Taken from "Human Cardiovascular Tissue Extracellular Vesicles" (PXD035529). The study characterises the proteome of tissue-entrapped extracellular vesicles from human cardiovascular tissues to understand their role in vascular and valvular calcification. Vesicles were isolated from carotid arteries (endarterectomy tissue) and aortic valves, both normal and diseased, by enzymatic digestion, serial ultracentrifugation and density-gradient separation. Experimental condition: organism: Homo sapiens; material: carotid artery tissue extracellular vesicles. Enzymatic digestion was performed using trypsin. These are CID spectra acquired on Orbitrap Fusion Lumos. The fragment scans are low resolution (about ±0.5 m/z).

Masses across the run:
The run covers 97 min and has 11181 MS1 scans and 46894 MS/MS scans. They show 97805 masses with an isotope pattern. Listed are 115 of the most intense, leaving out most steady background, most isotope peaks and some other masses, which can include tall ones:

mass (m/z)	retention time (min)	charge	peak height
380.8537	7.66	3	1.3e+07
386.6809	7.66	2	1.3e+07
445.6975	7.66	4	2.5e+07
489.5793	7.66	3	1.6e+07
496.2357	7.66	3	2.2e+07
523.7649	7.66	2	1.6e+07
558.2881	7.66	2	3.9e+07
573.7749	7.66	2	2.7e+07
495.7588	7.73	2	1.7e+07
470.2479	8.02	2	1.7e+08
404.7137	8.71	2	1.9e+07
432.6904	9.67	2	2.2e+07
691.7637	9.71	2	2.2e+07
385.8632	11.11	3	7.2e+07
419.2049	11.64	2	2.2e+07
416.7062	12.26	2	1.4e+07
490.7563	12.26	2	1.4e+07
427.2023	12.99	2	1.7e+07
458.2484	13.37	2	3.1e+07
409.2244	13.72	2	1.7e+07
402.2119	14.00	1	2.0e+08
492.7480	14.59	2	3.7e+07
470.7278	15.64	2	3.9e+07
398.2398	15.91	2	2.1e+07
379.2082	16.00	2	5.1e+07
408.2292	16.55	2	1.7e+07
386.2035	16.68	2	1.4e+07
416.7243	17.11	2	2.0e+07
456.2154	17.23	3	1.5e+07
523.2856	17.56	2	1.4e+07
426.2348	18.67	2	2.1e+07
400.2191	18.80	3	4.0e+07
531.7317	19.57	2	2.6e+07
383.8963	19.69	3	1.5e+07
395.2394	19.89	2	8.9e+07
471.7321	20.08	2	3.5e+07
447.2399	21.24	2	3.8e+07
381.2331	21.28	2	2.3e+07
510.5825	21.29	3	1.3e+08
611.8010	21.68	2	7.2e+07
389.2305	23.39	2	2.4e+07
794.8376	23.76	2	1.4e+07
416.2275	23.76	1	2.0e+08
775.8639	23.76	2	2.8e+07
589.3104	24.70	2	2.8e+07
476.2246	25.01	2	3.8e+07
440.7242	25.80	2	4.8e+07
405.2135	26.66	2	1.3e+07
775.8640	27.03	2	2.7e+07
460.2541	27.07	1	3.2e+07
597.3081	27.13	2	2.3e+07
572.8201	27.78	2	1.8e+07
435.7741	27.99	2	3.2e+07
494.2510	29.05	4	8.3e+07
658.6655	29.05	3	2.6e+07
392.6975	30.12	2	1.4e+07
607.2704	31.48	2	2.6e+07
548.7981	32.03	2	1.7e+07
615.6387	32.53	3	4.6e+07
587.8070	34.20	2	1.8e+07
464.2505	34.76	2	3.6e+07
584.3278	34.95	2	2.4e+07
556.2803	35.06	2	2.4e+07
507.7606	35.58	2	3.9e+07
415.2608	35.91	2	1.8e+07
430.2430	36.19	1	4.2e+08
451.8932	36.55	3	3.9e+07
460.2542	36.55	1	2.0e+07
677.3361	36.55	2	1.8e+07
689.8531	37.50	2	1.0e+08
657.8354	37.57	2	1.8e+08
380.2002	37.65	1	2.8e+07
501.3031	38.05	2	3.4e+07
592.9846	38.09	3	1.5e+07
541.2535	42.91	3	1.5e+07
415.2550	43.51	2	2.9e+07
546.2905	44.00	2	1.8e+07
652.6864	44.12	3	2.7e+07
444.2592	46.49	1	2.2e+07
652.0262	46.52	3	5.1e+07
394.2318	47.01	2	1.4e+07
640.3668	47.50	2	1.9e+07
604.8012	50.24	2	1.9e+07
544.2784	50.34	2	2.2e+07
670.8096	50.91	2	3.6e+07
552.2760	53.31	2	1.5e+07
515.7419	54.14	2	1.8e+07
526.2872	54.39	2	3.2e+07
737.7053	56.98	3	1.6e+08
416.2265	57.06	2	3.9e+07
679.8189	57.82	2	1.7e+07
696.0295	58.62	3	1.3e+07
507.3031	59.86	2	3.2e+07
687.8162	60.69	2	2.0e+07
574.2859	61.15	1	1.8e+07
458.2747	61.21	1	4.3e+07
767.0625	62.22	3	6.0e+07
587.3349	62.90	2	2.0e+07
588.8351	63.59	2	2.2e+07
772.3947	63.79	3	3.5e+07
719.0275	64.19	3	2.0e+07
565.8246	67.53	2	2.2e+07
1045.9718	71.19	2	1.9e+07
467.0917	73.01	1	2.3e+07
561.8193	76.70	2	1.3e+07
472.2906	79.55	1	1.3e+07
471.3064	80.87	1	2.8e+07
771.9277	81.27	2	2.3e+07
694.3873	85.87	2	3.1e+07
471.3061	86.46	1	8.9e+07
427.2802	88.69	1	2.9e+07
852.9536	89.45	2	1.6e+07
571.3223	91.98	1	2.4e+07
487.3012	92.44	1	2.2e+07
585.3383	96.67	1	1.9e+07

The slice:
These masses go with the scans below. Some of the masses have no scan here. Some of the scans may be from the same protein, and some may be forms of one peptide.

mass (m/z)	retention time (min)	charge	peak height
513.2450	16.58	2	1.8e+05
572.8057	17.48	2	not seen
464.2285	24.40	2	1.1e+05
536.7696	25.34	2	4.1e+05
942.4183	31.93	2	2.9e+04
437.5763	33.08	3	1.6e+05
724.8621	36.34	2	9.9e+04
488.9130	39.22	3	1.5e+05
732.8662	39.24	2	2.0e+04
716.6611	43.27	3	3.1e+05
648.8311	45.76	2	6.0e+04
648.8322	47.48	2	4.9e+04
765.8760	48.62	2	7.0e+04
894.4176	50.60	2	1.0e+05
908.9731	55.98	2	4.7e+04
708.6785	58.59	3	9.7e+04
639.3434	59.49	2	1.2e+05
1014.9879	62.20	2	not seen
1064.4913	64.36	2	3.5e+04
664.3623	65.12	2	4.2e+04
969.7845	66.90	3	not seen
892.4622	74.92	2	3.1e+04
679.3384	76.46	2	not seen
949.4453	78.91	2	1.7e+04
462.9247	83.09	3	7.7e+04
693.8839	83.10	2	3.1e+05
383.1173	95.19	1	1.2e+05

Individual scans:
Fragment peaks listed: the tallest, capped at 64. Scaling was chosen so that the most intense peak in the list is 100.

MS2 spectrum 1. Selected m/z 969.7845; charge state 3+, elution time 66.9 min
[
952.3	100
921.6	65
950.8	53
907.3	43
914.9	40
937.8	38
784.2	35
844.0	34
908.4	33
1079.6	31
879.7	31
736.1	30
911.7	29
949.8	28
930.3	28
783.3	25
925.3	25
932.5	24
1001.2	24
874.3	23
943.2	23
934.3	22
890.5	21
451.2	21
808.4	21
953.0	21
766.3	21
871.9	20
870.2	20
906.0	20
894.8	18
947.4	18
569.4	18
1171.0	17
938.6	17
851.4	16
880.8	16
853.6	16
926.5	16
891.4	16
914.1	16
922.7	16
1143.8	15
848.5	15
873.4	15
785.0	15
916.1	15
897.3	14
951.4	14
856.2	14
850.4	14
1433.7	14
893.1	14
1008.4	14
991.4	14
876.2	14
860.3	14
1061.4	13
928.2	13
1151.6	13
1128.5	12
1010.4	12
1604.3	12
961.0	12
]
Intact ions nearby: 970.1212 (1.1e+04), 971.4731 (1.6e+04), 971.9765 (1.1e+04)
Top hit: VGDSPIPGAGAYADDTAGAAAATGNGDILM(+31.99)R, probability 0.35 or other, probability 0.65
Fragment ions: {"451.2": "y3", "736.1": "y6", "850.4": "y7", "907.3": "y8", "1008.4": "y9", "1079.6": "y10", "876.2": "y18++", "911.7": "y19++", "569.4": "b6", "851.4": "b10", "808.4": "b18++", "844.0": "b19++", "879.7": "b20++", "914.9": "b21++", "950.8": "b22++", "1001.2": "b23++", "991.4": "y9-NH3", "1061.4": "y10-H2O", "906.0": "b21-H2O++", "766.3": "a9"}

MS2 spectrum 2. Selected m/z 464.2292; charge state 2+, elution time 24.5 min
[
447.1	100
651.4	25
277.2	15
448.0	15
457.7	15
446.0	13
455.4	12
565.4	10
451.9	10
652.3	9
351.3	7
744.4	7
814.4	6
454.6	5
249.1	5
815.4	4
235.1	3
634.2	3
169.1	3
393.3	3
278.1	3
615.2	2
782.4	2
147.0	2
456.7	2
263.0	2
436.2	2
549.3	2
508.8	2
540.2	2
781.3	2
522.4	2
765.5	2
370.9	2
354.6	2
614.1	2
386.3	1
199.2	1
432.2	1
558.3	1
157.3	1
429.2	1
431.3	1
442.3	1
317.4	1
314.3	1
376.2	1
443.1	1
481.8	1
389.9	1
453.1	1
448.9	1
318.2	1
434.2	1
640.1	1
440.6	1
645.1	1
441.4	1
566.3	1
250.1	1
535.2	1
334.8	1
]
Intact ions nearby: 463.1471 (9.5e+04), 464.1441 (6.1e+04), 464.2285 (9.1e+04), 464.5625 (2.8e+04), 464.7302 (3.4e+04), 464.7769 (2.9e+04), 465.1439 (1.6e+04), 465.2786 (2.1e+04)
Top hit: LM(+31.99)EEFVK, probability 0.85 or other, probability 0.15
Fragment ions: {"147.0": "y1", "393.3": "y3", "651.4": "y5", "814.4": "y6", "277.2": "b2", "249.1": "a2", "455.4": "parent-H2O++", "652.3": "y5 13C"}

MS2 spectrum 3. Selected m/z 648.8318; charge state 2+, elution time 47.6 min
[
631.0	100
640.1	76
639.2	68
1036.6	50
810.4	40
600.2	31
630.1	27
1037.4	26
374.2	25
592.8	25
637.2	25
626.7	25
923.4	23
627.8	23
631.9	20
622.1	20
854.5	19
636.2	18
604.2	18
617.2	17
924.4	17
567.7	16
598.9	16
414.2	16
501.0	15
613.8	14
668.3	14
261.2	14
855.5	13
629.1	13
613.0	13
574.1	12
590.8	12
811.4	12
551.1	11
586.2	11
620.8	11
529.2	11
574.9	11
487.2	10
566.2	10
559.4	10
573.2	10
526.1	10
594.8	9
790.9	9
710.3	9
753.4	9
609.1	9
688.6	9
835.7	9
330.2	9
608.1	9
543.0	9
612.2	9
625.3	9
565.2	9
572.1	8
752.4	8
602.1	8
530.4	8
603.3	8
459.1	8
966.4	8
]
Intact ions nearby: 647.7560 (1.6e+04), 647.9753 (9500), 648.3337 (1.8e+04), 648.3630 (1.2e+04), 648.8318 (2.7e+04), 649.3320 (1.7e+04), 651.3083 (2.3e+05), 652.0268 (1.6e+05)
Top hit: LM(+15.99)LISM(+31.99)ANDLK, probability 0.85 or other, probability 0.15
Fragment ions: {"810.4": "y7", "923.4": "y8", "1036.6": "y9", "261.2": "b2", "374.2": "b3", "487.2": "b4", "459.1": "a4", "640.1": "parent-H2O++", "811.4": "y7 13C", "924.4": "y8 13C"}

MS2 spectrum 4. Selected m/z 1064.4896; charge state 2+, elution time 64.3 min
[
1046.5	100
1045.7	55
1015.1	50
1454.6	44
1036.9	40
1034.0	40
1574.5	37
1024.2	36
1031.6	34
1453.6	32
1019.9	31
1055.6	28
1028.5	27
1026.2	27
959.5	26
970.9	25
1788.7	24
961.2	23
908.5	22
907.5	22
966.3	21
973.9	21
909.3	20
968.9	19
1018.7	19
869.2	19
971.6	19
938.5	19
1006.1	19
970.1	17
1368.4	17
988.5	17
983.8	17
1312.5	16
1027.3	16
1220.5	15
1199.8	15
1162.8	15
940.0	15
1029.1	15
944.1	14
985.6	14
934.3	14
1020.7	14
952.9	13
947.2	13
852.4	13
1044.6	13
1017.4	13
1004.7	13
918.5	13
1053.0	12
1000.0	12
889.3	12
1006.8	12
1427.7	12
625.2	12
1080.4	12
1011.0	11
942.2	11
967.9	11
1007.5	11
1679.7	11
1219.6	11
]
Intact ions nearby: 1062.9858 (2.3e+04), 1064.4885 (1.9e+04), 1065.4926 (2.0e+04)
Top hit: VQLNVFDEQGEEDSYDLK, probability 0.90
Fragment ions: {"625.2": "y5", "869.2": "y7", "1312.5": "y11", "1427.7": "y12", "1574.5": "y13", "1015.1": "y17++", "852.4": "y7-NH3"}

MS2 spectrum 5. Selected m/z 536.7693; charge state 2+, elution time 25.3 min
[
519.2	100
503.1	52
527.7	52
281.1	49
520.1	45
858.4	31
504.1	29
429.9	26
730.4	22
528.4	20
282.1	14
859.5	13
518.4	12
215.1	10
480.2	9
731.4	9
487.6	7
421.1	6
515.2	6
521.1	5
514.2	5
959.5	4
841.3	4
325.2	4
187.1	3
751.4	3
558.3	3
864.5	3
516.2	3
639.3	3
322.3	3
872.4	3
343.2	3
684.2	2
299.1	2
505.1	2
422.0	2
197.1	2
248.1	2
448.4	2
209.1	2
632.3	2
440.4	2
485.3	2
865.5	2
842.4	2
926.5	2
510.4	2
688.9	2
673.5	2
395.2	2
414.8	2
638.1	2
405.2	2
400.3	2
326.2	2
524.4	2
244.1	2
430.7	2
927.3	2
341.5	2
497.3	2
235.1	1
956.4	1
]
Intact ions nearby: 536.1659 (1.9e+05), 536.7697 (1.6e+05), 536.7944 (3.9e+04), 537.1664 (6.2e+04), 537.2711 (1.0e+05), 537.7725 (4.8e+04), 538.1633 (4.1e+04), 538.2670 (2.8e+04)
Top hit: LTQGDYFTK, probability 0.99
Fragment ions: {"248.1": "y2", "558.3": "y4", "730.4": "y6", "858.4": "y7", "429.9": "y7++", "959.5": "y8", "480.2": "y8++", "215.1": "b2", "343.2": "b3", "515.2": "b5", "841.3": "y7-NH3", "197.1": "b2-H2O", "325.2": "b3-H2O", "187.1": "a2", "527.7": "parent-H2O++", "516.2": "b5 13C", "731.4": "y6 13C", "842.4": "y7-NH3 13C", "859.5": "y7 13C"}

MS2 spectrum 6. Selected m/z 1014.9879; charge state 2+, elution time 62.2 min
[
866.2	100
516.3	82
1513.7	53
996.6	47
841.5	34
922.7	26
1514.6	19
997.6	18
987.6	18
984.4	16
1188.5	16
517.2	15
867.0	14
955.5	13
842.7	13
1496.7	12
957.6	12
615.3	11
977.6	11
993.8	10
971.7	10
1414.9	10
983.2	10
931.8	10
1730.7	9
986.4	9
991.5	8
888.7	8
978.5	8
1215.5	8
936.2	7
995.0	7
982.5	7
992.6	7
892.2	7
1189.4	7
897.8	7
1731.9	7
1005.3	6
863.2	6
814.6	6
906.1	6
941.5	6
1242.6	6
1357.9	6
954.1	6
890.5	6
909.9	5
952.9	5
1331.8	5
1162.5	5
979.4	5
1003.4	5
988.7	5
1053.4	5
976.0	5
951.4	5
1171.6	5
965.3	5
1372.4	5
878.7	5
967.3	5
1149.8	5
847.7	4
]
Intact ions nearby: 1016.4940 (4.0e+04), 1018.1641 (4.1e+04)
Top hit: ANIPIM(+31.99)DTGENPEVPFPR, probability 0.90
Fragment ions: {"516.3": "y4", "615.3": "y5", "841.5": "y7", "955.5": "y8", "1242.6": "y11", "1730.7": "y15", "866.2": "y15++", "922.7": "y16++", "1188.5": "b11", "1513.7": "b14", "1171.6": "b11-NH3", "1496.7": "b14-NH3", "517.2": "y4 13C", "842.7": "y7 13C", "1189.4": "b11 13C", "1514.6": "b14 13C", "1731.9": "y15 13C"}

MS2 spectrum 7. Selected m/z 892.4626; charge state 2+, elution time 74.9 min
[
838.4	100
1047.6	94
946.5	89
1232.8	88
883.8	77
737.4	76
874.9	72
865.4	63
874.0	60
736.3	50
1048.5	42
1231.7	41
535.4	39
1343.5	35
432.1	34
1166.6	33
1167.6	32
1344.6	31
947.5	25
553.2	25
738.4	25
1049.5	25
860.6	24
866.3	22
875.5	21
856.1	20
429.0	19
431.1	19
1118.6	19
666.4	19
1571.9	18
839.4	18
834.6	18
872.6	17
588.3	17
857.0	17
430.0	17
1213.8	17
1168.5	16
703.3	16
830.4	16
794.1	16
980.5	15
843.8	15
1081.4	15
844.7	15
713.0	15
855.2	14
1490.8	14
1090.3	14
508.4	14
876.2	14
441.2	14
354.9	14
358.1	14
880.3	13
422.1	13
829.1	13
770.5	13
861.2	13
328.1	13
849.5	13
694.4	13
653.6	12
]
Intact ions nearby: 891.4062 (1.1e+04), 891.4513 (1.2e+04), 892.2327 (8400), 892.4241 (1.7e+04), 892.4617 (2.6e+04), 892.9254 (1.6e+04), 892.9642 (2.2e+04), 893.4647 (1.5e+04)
Top hit: (-17.03)-QQVTILATPLPEESM(+15.99)K, probability 0.99
Fragment ions: {"736.3": "y6", "849.5": "y7", "946.5": "y8", "1047.6": "y9", "1118.6": "y10", "1231.7": "y11", "1344.6": "y12", "553.2": "b5", "666.4": "b6", "737.4": "b7", "838.4": "b8", "1490.8": "b14", "422.1": "b4-H2O", "883.8": "parent-H2O++", "738.4": "b7 13C", "839.4": "b8 13C", "947.5": "y8 13C"}

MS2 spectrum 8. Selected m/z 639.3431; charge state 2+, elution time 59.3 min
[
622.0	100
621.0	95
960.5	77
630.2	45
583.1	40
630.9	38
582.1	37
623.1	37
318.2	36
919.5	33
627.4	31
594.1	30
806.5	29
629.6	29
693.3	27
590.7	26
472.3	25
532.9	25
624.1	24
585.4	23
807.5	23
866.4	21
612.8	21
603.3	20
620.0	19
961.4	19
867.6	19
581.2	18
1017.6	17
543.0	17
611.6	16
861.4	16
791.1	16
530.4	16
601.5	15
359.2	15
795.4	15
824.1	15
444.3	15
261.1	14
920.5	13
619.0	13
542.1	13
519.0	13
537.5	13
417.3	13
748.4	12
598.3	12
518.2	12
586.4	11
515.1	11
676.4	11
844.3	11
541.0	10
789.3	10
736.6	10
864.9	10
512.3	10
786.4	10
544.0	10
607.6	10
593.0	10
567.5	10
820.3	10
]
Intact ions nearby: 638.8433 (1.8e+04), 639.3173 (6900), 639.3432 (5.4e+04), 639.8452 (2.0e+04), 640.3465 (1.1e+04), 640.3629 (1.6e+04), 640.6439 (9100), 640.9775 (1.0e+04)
Top hit: GSDVIIM(+31.99)LVGNK, probability 0.90
Fragment ions: {"261.1": "y2", "318.2": "y3", "417.3": "y4", "530.4": "y5", "693.3": "y6", "806.5": "y7", "919.5": "y8", "567.5": "y10++", "359.2": "b4", "472.3": "b5", "585.4": "b6", "748.4": "b7", "861.4": "b8", "960.5": "b9", "1017.6": "b10", "512.3": "y5-H2O", "676.4": "y6-NH3", "444.3": "a5", "630.2": "parent-H2O++", "586.4": "b6 13C", "920.5": "y8 13C", "961.4": "b9 13C"}

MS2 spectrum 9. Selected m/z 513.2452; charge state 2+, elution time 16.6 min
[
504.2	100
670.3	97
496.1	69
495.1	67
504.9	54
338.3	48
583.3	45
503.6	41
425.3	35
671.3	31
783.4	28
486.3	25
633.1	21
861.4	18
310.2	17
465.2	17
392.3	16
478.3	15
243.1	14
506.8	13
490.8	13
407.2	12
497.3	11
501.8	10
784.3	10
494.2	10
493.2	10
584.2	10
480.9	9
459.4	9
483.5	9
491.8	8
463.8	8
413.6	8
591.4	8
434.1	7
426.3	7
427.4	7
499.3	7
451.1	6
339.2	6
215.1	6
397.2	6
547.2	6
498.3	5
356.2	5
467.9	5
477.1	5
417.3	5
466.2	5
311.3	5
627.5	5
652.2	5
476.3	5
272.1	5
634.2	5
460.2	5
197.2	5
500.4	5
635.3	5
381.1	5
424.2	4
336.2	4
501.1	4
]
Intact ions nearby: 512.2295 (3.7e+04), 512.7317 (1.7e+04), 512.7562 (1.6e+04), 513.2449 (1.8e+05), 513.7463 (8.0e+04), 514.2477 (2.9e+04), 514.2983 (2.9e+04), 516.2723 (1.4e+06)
Top hit: ELLSSDAM(+31.99)K, probability 0.90
Fragment ions: {"310.2": "y2", "381.1": "y3", "496.1": "y4", "583.3": "y5", "670.3": "y6", "783.4": "y7", "392.3": "y7++", "243.1": "b2", "356.2": "b3", "478.3": "y4-H2O", "652.2": "y6-H2O", "338.3": "b3-H2O", "425.3": "b4-H2O", "861.4": "b8-H2O", "215.1": "a2", "504.2": "parent-H2O++", "426.3": "b4-H2O 13C", "497.3": "y4 13C", "584.2": "y5 13C", "671.3": "y6 13C", "784.3": "y7 13C"}

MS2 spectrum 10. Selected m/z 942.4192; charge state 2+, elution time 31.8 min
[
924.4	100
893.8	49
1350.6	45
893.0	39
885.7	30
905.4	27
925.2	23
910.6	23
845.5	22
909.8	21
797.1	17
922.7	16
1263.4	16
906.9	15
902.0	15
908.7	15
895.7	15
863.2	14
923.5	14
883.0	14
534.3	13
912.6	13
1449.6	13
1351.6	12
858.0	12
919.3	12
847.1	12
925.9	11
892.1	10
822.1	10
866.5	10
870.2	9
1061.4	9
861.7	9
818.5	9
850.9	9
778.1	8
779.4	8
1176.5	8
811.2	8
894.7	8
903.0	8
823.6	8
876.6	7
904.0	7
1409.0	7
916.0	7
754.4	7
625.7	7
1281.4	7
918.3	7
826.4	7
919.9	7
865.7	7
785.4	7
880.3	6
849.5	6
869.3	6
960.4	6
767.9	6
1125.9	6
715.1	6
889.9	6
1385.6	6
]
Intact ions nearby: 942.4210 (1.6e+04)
Top hit: AM(+31.99)SLVSSDSEGEQNELR, probability 0.85 or other, probability 0.15
Fragment ions: {"845.5": "y7", "1061.4": "y9", "1176.5": "y10", "1263.4": "y11", "1350.6": "y12", "906.9": "y16++", "534.3": "b5", "910.6": "b9", "1449.6": "y13 or b14-H2O", "1351.6": "y12 13C"}

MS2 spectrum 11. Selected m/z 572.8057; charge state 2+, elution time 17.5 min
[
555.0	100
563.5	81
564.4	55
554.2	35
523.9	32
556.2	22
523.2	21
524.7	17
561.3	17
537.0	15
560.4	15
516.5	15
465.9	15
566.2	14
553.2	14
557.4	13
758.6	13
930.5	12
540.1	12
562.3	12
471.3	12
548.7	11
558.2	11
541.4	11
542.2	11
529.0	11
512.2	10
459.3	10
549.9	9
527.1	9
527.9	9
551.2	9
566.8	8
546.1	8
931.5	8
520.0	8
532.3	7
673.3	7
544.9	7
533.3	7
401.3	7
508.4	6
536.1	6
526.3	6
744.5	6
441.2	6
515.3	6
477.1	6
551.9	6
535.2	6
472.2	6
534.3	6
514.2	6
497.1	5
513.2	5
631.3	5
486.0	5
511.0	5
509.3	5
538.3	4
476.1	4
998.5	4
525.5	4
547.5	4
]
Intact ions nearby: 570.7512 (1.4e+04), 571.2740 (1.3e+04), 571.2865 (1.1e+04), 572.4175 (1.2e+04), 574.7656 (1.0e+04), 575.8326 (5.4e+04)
Top hit: ITGEIM(+15.99)H(+15.99)ALK, probability 0.40 or ITWADNSLPK, probability 0.05 or other, probability 0.55
Fragment ions (first sequence): {"631.3": "y5", "744.5": "y6", "930.5": "y8", "465.9": "y8++", "516.5": "y9++", "401.3": "b4", "514.2": "b5", "998.5": "b9", "563.5": "parent-H2O++", "931.5": "y8 13C"}

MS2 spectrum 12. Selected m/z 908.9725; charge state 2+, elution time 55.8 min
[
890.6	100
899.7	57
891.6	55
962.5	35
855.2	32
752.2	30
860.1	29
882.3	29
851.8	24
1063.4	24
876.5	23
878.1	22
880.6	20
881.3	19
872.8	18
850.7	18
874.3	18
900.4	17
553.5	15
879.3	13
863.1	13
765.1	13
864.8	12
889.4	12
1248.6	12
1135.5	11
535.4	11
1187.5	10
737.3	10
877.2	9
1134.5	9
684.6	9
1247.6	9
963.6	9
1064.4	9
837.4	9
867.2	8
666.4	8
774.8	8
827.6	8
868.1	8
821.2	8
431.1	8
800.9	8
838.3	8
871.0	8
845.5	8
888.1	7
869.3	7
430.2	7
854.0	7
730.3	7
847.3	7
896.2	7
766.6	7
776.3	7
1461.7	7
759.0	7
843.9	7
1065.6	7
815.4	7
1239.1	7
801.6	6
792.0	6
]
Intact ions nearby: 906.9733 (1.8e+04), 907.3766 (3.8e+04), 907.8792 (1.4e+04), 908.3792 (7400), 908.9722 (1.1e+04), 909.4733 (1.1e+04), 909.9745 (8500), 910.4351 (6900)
Top hit: QQVTILATPLPEESM(+31.99)K, probability 0.35 or other, probability 0.65
Fragment ions: {"752.2": "y6", "962.5": "y8", "1063.4": "y9", "1134.5": "y10", "1247.6": "y11", "1461.7": "y13", "855.2": "b8", "1065.6": "b10", "847.3": "y7-H2O", "666.4": "b6-NH3", "737.3": "b7-NH3", "837.4": "b8-H2O", "899.7": "parent-H2O++", "963.6": "y8 13C", "1064.4": "y9 13C"}

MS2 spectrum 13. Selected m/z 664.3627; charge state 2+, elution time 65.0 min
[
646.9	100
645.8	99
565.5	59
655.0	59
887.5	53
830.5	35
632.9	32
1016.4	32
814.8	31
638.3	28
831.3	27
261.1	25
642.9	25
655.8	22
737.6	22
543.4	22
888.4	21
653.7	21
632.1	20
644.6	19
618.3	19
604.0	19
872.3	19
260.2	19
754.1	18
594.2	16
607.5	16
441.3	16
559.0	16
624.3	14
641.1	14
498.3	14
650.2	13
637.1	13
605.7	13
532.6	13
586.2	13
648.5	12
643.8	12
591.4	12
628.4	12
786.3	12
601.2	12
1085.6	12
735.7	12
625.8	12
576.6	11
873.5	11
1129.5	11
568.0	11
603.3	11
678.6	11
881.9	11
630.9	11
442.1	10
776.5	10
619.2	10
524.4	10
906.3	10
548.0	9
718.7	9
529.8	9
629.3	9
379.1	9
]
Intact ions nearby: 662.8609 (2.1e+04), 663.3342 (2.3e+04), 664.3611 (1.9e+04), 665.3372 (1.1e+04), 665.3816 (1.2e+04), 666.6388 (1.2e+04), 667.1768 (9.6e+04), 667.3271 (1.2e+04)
Top hit: VVLEGPAPWGFR, probability 0.99
Fragment ions: {"379.1": "y3", "830.5": "y7", "887.5": "y8", "1016.4": "y9", "1129.5": "y10", "441.3": "b4", "498.3": "b5", "648.5": "b7-H2O", "565.5": "y4 or y10++", "655.0": "parent-H2O++", "888.4": "y8 13C"}

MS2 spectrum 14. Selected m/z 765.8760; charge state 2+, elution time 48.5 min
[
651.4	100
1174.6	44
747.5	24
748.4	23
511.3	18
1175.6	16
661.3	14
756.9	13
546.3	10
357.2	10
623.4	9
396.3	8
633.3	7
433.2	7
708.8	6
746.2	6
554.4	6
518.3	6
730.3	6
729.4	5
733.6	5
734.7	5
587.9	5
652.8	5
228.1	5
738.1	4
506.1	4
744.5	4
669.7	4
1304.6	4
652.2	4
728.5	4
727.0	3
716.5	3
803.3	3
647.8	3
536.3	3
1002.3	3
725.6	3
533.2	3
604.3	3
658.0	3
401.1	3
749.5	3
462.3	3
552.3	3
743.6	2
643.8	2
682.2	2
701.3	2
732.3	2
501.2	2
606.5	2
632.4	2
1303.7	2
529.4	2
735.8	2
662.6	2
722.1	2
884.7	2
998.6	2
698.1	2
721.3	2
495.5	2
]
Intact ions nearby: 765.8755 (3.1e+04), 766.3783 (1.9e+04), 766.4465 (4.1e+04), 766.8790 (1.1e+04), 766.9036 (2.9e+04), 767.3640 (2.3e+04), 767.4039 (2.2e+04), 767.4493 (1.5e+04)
Top hit: NLEPEW(+15.99)AAAASEVK, probability 0.65 or NLEP(+15.99)EWAAAASEVK, probability 0.05 or other, probability 0.30
Fragment ions (first sequence): {"462.3": "y4", "533.2": "y5", "604.3": "y6", "1174.6": "y11", "587.9": "y11++", "1303.7": "y12", "357.2": "b3", "728.5": "y8-H2O", "729.4": "y8-NH3", "756.9": "parent-H2O++", "1175.6": "y11 13C"}

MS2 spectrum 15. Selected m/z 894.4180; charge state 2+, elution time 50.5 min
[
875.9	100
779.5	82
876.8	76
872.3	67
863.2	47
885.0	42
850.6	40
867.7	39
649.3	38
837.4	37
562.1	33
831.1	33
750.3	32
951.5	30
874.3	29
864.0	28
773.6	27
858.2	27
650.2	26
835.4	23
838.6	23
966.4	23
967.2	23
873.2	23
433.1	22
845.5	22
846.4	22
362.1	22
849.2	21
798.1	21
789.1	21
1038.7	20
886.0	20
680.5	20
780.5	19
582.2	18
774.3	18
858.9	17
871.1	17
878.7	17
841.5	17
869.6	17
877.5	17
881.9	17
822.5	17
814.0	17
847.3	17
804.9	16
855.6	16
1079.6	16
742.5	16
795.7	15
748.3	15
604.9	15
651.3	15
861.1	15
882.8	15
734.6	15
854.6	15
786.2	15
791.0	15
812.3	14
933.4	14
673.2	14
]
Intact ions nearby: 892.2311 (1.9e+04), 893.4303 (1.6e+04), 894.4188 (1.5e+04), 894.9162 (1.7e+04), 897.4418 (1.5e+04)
Top hit: EIYSDTLESTPM(+31.99)LEK, probability 0.35 or other, probability 0.65
Fragment ions: {"649.3": "y5", "750.3": "y6", "837.4": "y7", "966.4": "y8", "1079.6": "y9", "951.5": "b8", "933.4": "b8-H2O", "885.0": "parent-H2O++", "838.6": "y7 13C"}

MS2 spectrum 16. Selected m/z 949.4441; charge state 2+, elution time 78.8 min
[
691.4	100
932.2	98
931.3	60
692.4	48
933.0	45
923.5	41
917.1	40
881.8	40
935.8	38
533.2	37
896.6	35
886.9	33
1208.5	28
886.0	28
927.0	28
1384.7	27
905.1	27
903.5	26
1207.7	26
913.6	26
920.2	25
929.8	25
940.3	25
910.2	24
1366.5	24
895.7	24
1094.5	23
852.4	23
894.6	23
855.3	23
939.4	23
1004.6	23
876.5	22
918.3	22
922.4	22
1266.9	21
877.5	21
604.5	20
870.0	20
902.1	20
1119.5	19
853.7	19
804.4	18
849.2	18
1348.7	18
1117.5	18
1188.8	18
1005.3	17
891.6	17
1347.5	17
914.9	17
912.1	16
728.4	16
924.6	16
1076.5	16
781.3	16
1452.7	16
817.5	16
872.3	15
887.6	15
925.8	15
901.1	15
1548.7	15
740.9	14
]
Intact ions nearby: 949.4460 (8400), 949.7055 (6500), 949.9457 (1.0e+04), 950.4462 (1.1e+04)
Top hit: DTM(+31.99)SDQALEALSASLGTR, probability 0.80 or other, probability 0.20
Fragment ions: {"533.2": "y5", "604.5": "y6", "691.4": "y7", "804.4": "y8", "1004.6": "y10", "1117.5": "y11", "1188.8": "y12", "781.3": "b7", "894.6": "b8", "1094.5": "b10", "1207.7": "b11", "1452.7": "b14", "876.5": "b8-H2O", "1076.5": "b10-H2O", "1347.5": "b13-H2O", "1348.7": "b13-NH3", "1548.7": "b15-NH3", "692.4": "y7 13C"}

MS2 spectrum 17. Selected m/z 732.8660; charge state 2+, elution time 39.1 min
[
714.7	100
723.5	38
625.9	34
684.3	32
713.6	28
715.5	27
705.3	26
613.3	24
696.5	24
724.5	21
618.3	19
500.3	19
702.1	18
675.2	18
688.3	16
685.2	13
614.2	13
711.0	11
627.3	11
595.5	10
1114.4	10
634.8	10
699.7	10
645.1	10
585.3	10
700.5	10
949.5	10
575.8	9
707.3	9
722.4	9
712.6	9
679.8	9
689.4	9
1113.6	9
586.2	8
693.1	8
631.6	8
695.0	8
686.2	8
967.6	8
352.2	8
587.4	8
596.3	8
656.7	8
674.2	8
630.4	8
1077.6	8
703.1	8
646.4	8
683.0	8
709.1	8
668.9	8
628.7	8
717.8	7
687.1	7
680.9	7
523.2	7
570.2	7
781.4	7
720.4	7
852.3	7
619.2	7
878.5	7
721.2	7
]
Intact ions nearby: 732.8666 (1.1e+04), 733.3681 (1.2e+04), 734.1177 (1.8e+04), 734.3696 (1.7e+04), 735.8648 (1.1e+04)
Top hit: DVHFNAYTGATIR, probability 0.99
Fragment ions: {"618.3": "y6", "781.4": "y7", "852.3": "y8", "1113.6": "y10", "625.9": "y11++", "352.2": "b3", "613.3": "b5", "684.3": "b6", "500.3": "y5-NH3", "949.5": "y9-NH3", "585.3": "a5", "723.5": "parent-H2O++", "614.2": "b5 13C", "619.2": "y6 13C", "685.2": "b6 13C"}

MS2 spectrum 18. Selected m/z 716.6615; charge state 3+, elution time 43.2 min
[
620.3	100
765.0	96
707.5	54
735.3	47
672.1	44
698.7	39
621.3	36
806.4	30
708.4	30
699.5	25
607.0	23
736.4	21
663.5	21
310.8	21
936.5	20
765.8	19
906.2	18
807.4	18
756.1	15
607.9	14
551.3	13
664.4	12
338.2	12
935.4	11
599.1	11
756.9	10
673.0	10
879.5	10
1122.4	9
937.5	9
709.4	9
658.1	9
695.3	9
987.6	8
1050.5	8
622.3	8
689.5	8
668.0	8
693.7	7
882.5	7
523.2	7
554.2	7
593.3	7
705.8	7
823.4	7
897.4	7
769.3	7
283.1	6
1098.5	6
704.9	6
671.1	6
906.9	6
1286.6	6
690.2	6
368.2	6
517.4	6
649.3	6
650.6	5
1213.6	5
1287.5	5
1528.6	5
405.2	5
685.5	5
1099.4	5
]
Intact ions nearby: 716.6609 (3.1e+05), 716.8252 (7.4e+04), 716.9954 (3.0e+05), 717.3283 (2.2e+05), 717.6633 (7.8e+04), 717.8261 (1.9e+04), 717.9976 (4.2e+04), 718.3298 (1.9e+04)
Top hit: SELHIENLNM(+31.99)EADPGQYR, probability 0.90
Fragment ions: {"338.2": "y2", "523.2": "y4", "620.3": "y5", "310.8": "y5++", "735.3": "y6", "368.2": "y6++", "806.4": "y7", "935.4": "y8", "1098.5": "y9", "663.5": "y11++", "823.4": "b7", "936.5": "b8", "1050.5": "b9", "1213.6": "b10", "672.1": "b11++", "707.5": "b12++", "1528.6": "b13", "765.0": "b13++", "906.2": "b16++", "987.6": "b17++", "756.1": "b13-H2O++", "607.0": "y10++ or y15+++", "621.3": "y5 13C", "736.4": "y6 13C", "807.4": "y7 13C", "937.5": "b8 13C", "1099.4": "y9 13C"}

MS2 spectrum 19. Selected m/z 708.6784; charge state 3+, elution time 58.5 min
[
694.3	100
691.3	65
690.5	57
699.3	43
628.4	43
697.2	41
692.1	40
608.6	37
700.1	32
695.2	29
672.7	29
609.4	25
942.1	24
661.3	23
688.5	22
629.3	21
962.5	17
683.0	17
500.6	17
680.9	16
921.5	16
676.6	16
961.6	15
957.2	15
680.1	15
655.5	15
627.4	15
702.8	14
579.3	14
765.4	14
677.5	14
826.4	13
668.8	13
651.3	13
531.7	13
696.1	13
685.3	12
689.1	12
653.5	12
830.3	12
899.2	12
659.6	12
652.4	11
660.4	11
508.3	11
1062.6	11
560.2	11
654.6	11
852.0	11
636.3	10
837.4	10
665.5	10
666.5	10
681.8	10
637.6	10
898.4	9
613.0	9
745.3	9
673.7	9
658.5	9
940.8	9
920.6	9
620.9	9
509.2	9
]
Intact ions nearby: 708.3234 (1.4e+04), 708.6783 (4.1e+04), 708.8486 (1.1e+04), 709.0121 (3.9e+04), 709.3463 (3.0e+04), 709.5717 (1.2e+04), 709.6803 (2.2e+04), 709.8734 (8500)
Top hit: none found

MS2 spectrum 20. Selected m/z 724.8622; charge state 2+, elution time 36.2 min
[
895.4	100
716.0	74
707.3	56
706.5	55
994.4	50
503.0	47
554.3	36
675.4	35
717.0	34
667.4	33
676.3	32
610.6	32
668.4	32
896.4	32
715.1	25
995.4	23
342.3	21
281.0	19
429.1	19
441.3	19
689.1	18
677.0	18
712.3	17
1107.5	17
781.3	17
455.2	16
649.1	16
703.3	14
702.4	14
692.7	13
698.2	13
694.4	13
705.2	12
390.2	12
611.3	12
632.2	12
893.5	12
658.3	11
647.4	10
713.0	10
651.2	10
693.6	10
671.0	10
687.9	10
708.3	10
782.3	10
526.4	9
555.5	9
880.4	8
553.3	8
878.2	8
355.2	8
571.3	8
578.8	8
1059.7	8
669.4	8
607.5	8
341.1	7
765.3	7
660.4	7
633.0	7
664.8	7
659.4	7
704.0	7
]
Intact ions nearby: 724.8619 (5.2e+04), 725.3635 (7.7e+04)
Top hit: IDILVNNGGM(+31.99)SQR, probability 0.90
Fragment ions: {"390.2": "y3", "553.3": "y4", "667.4": "y6", "781.3": "y7", "895.4": "y8", "994.4": "y9", "1107.5": "y10", "342.3": "b3", "455.2": "b4", "554.3": "b5", "1059.7": "b10", "765.3": "b7-NH3", "526.4": "a5", "716.0": "parent-H2O++", "555.5": "b5 13C", "782.3": "y7 13C", "995.4": "y9 13C"}

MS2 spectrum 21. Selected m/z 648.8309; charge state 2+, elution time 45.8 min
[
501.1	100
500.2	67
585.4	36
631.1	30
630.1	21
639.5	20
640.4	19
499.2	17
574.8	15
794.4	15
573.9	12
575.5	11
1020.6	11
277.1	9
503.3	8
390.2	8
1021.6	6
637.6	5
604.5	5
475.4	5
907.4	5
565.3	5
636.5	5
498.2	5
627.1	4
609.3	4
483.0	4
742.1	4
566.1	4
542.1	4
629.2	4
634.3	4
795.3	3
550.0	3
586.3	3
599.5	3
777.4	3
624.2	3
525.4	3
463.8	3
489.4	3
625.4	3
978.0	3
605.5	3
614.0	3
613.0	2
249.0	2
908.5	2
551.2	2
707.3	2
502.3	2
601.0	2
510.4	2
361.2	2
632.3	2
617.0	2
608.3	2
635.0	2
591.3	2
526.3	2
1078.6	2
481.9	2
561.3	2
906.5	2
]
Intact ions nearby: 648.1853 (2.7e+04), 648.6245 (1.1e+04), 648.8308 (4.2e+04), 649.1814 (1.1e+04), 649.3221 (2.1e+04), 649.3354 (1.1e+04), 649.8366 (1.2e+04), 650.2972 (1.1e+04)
Top hit: LM(+31.99)LISM(+15.99)ANDLK, probability 0.90
Fragment ions: {"489.4": "y4", "707.3": "y6", "794.4": "y7", "907.4": "y8", "1020.6": "y9", "277.1": "b2", "390.2": "b3", "503.3": "b4", "777.4": "y7-NH3", "249.0": "a2", "795.3": "y7 13C", "908.5": "y8 13C", "1021.6": "y9 13C"}

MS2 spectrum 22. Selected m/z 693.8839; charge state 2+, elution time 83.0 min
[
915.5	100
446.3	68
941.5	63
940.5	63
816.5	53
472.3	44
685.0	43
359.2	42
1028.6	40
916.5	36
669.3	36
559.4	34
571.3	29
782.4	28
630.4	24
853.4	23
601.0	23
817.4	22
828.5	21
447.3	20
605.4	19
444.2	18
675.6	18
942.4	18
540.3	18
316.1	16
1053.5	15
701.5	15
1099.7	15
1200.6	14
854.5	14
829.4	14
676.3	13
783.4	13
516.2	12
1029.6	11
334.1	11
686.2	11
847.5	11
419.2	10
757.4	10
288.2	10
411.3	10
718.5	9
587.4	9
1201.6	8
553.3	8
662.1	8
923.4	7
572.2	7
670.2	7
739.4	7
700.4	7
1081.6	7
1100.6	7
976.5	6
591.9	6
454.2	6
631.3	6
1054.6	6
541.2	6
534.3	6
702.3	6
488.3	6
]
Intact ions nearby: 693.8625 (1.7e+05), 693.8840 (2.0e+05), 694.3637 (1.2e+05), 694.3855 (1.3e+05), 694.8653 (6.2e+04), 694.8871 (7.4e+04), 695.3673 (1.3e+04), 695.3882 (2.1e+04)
Top hit: TGEAIVDAALSALR, probability 0.99
Fragment ions: {"446.3": "y4", "559.4": "y5", "630.4": "y6", "701.5": "y7", "816.5": "y8", "915.5": "y9", "1028.6": "y10", "1099.7": "y11", "472.3": "b5", "571.3": "b6", "757.4": "b8", "828.5": "b9", "941.5": "b10", "454.2": "b5-H2O", "553.3": "b6-H2O", "739.4": "b8-H2O", "923.4": "b10-H2O", "444.2": "a5", "288.2": "b3 or y2", "359.2": "y3 or b4", "685.0": "parent-H2O++", "447.3": "y4 13C", "572.2": "b6 13C", "631.3": "y6 13C", "702.3": "y7 13C", "817.4": "y8 13C", "829.4": "b9 13C", "916.5": "y9 13C", "942.4": "b10 13C", "1029.6": "y10 13C", "1100.6": "y11 13C"}

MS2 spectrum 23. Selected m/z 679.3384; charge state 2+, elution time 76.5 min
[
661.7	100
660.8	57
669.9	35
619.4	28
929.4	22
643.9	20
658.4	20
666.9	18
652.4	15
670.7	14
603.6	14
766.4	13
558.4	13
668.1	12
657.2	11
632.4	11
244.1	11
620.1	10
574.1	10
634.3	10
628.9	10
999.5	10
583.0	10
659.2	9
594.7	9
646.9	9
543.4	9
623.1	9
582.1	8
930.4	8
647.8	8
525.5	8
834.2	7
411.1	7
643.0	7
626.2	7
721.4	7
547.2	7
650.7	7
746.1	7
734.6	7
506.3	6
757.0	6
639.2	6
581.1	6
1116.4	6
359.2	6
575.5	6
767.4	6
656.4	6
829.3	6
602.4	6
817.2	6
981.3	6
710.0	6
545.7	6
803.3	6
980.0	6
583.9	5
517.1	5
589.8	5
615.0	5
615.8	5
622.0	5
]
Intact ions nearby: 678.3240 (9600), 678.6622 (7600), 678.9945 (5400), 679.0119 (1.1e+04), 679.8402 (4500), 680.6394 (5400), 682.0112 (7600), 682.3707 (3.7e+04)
Top hit: ELGEYFLFDPK, probability 0.99
Fragment ions: {"244.1": "y2", "359.2": "y3", "506.3": "y4", "619.4": "y5", "766.4": "y6", "929.4": "y7", "558.4": "y9++", "615.0": "y10++", "999.5": "b8", "602.4": "y5-NH3", "411.1": "b4-H2O", "721.4": "b6-H2O", "669.9": "parent-H2O++", "767.4": "y6 13C", "930.4": "y7 13C"}

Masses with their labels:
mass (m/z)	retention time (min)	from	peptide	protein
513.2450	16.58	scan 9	ELLSSDAM(+31.99)K	INPP5A
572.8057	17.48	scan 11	ITGEIM(+15.99)H(+15.99)ALK (only a guess)	PDLIM7, if the peptide is right
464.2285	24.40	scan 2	LM(+31.99)EEFVK	LMCD1
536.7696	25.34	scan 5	LTQGDYFTK	ART4
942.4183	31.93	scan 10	AM(+31.99)SLVSSDSEGEQNELR	ITPR1
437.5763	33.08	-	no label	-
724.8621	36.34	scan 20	IDILVNNGGM(+31.99)SQR	DHRS7
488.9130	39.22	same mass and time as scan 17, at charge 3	DVHFNAYTGATIR	ART4
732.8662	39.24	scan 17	DVHFNAYTGATIR	ART4
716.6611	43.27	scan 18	SELHIENLNM(+31.99)EADPGQYR	BSG
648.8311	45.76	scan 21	LM(+31.99)LISM(+15.99)ANDLK	DHRS7
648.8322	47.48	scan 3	LM(+15.99)LISM(+31.99)ANDLK	DHRS7
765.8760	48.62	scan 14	NLEPEW(+15.99)AAAASEVK (uncertain)	PDIA6, if the peptide is right
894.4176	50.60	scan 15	EIYSDTLESTPM(+31.99)LEK (only a guess)	INPP5A, if the peptide is right
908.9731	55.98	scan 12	QQVTILATPLPEESM(+31.99)K (only a guess)	STX4, if the peptide is right
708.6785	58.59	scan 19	no label	-
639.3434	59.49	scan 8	GSDVIIM(+31.99)LVGNK	RAB6A (or a close relative)
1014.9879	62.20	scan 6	ANIPIM(+31.99)DTGENPEVPFPR	ATP6V0A1
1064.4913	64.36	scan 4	VQLNVFDEQGEEDSYDLK	DIAPH1
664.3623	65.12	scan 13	VVLEGPAPWGFR	PDLIM7
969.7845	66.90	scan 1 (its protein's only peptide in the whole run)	VGDSPIPGAGAYADDTAGAAAATGNGDILM(+31.99)R (only a guess)	AGA, if the peptide is right (rests on one peptide)
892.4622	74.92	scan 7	(-17.03)-QQVTILATPLPEESM(+15.99)K	STX4
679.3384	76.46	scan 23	ELGEYFLFDPK	DIAPH1
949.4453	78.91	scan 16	DTM(+31.99)SDQALEALSASLGTR (uncertain)	CAST, if the peptide is right
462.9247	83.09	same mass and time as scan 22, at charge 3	TGEAIVDAALSALR	PDIA6
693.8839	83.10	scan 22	TGEAIVDAALSALR	PDIA6
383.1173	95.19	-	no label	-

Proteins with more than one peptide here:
- Scans 3, 20 and 21: 2 peptides of Dehydrogenase/reductase SDR family member 7 (DHRS7, Q9Y394). These scans cover residues 132-144 and 272-282 of its 339 residues.
- Scans 4 and 23: 2 peptides of Protein diaphanous homolog 1 (DIAPH1, O60610). These scans cover residues 360-377 and 1117-1127 of its 1272 residues.
- Scans 5 and 17: 2 peptides of Ecto-ADP-ribosyltransferase 4 (ART4, Q93070). These scans cover residues 77-85 and 191-203 of its 314 residues.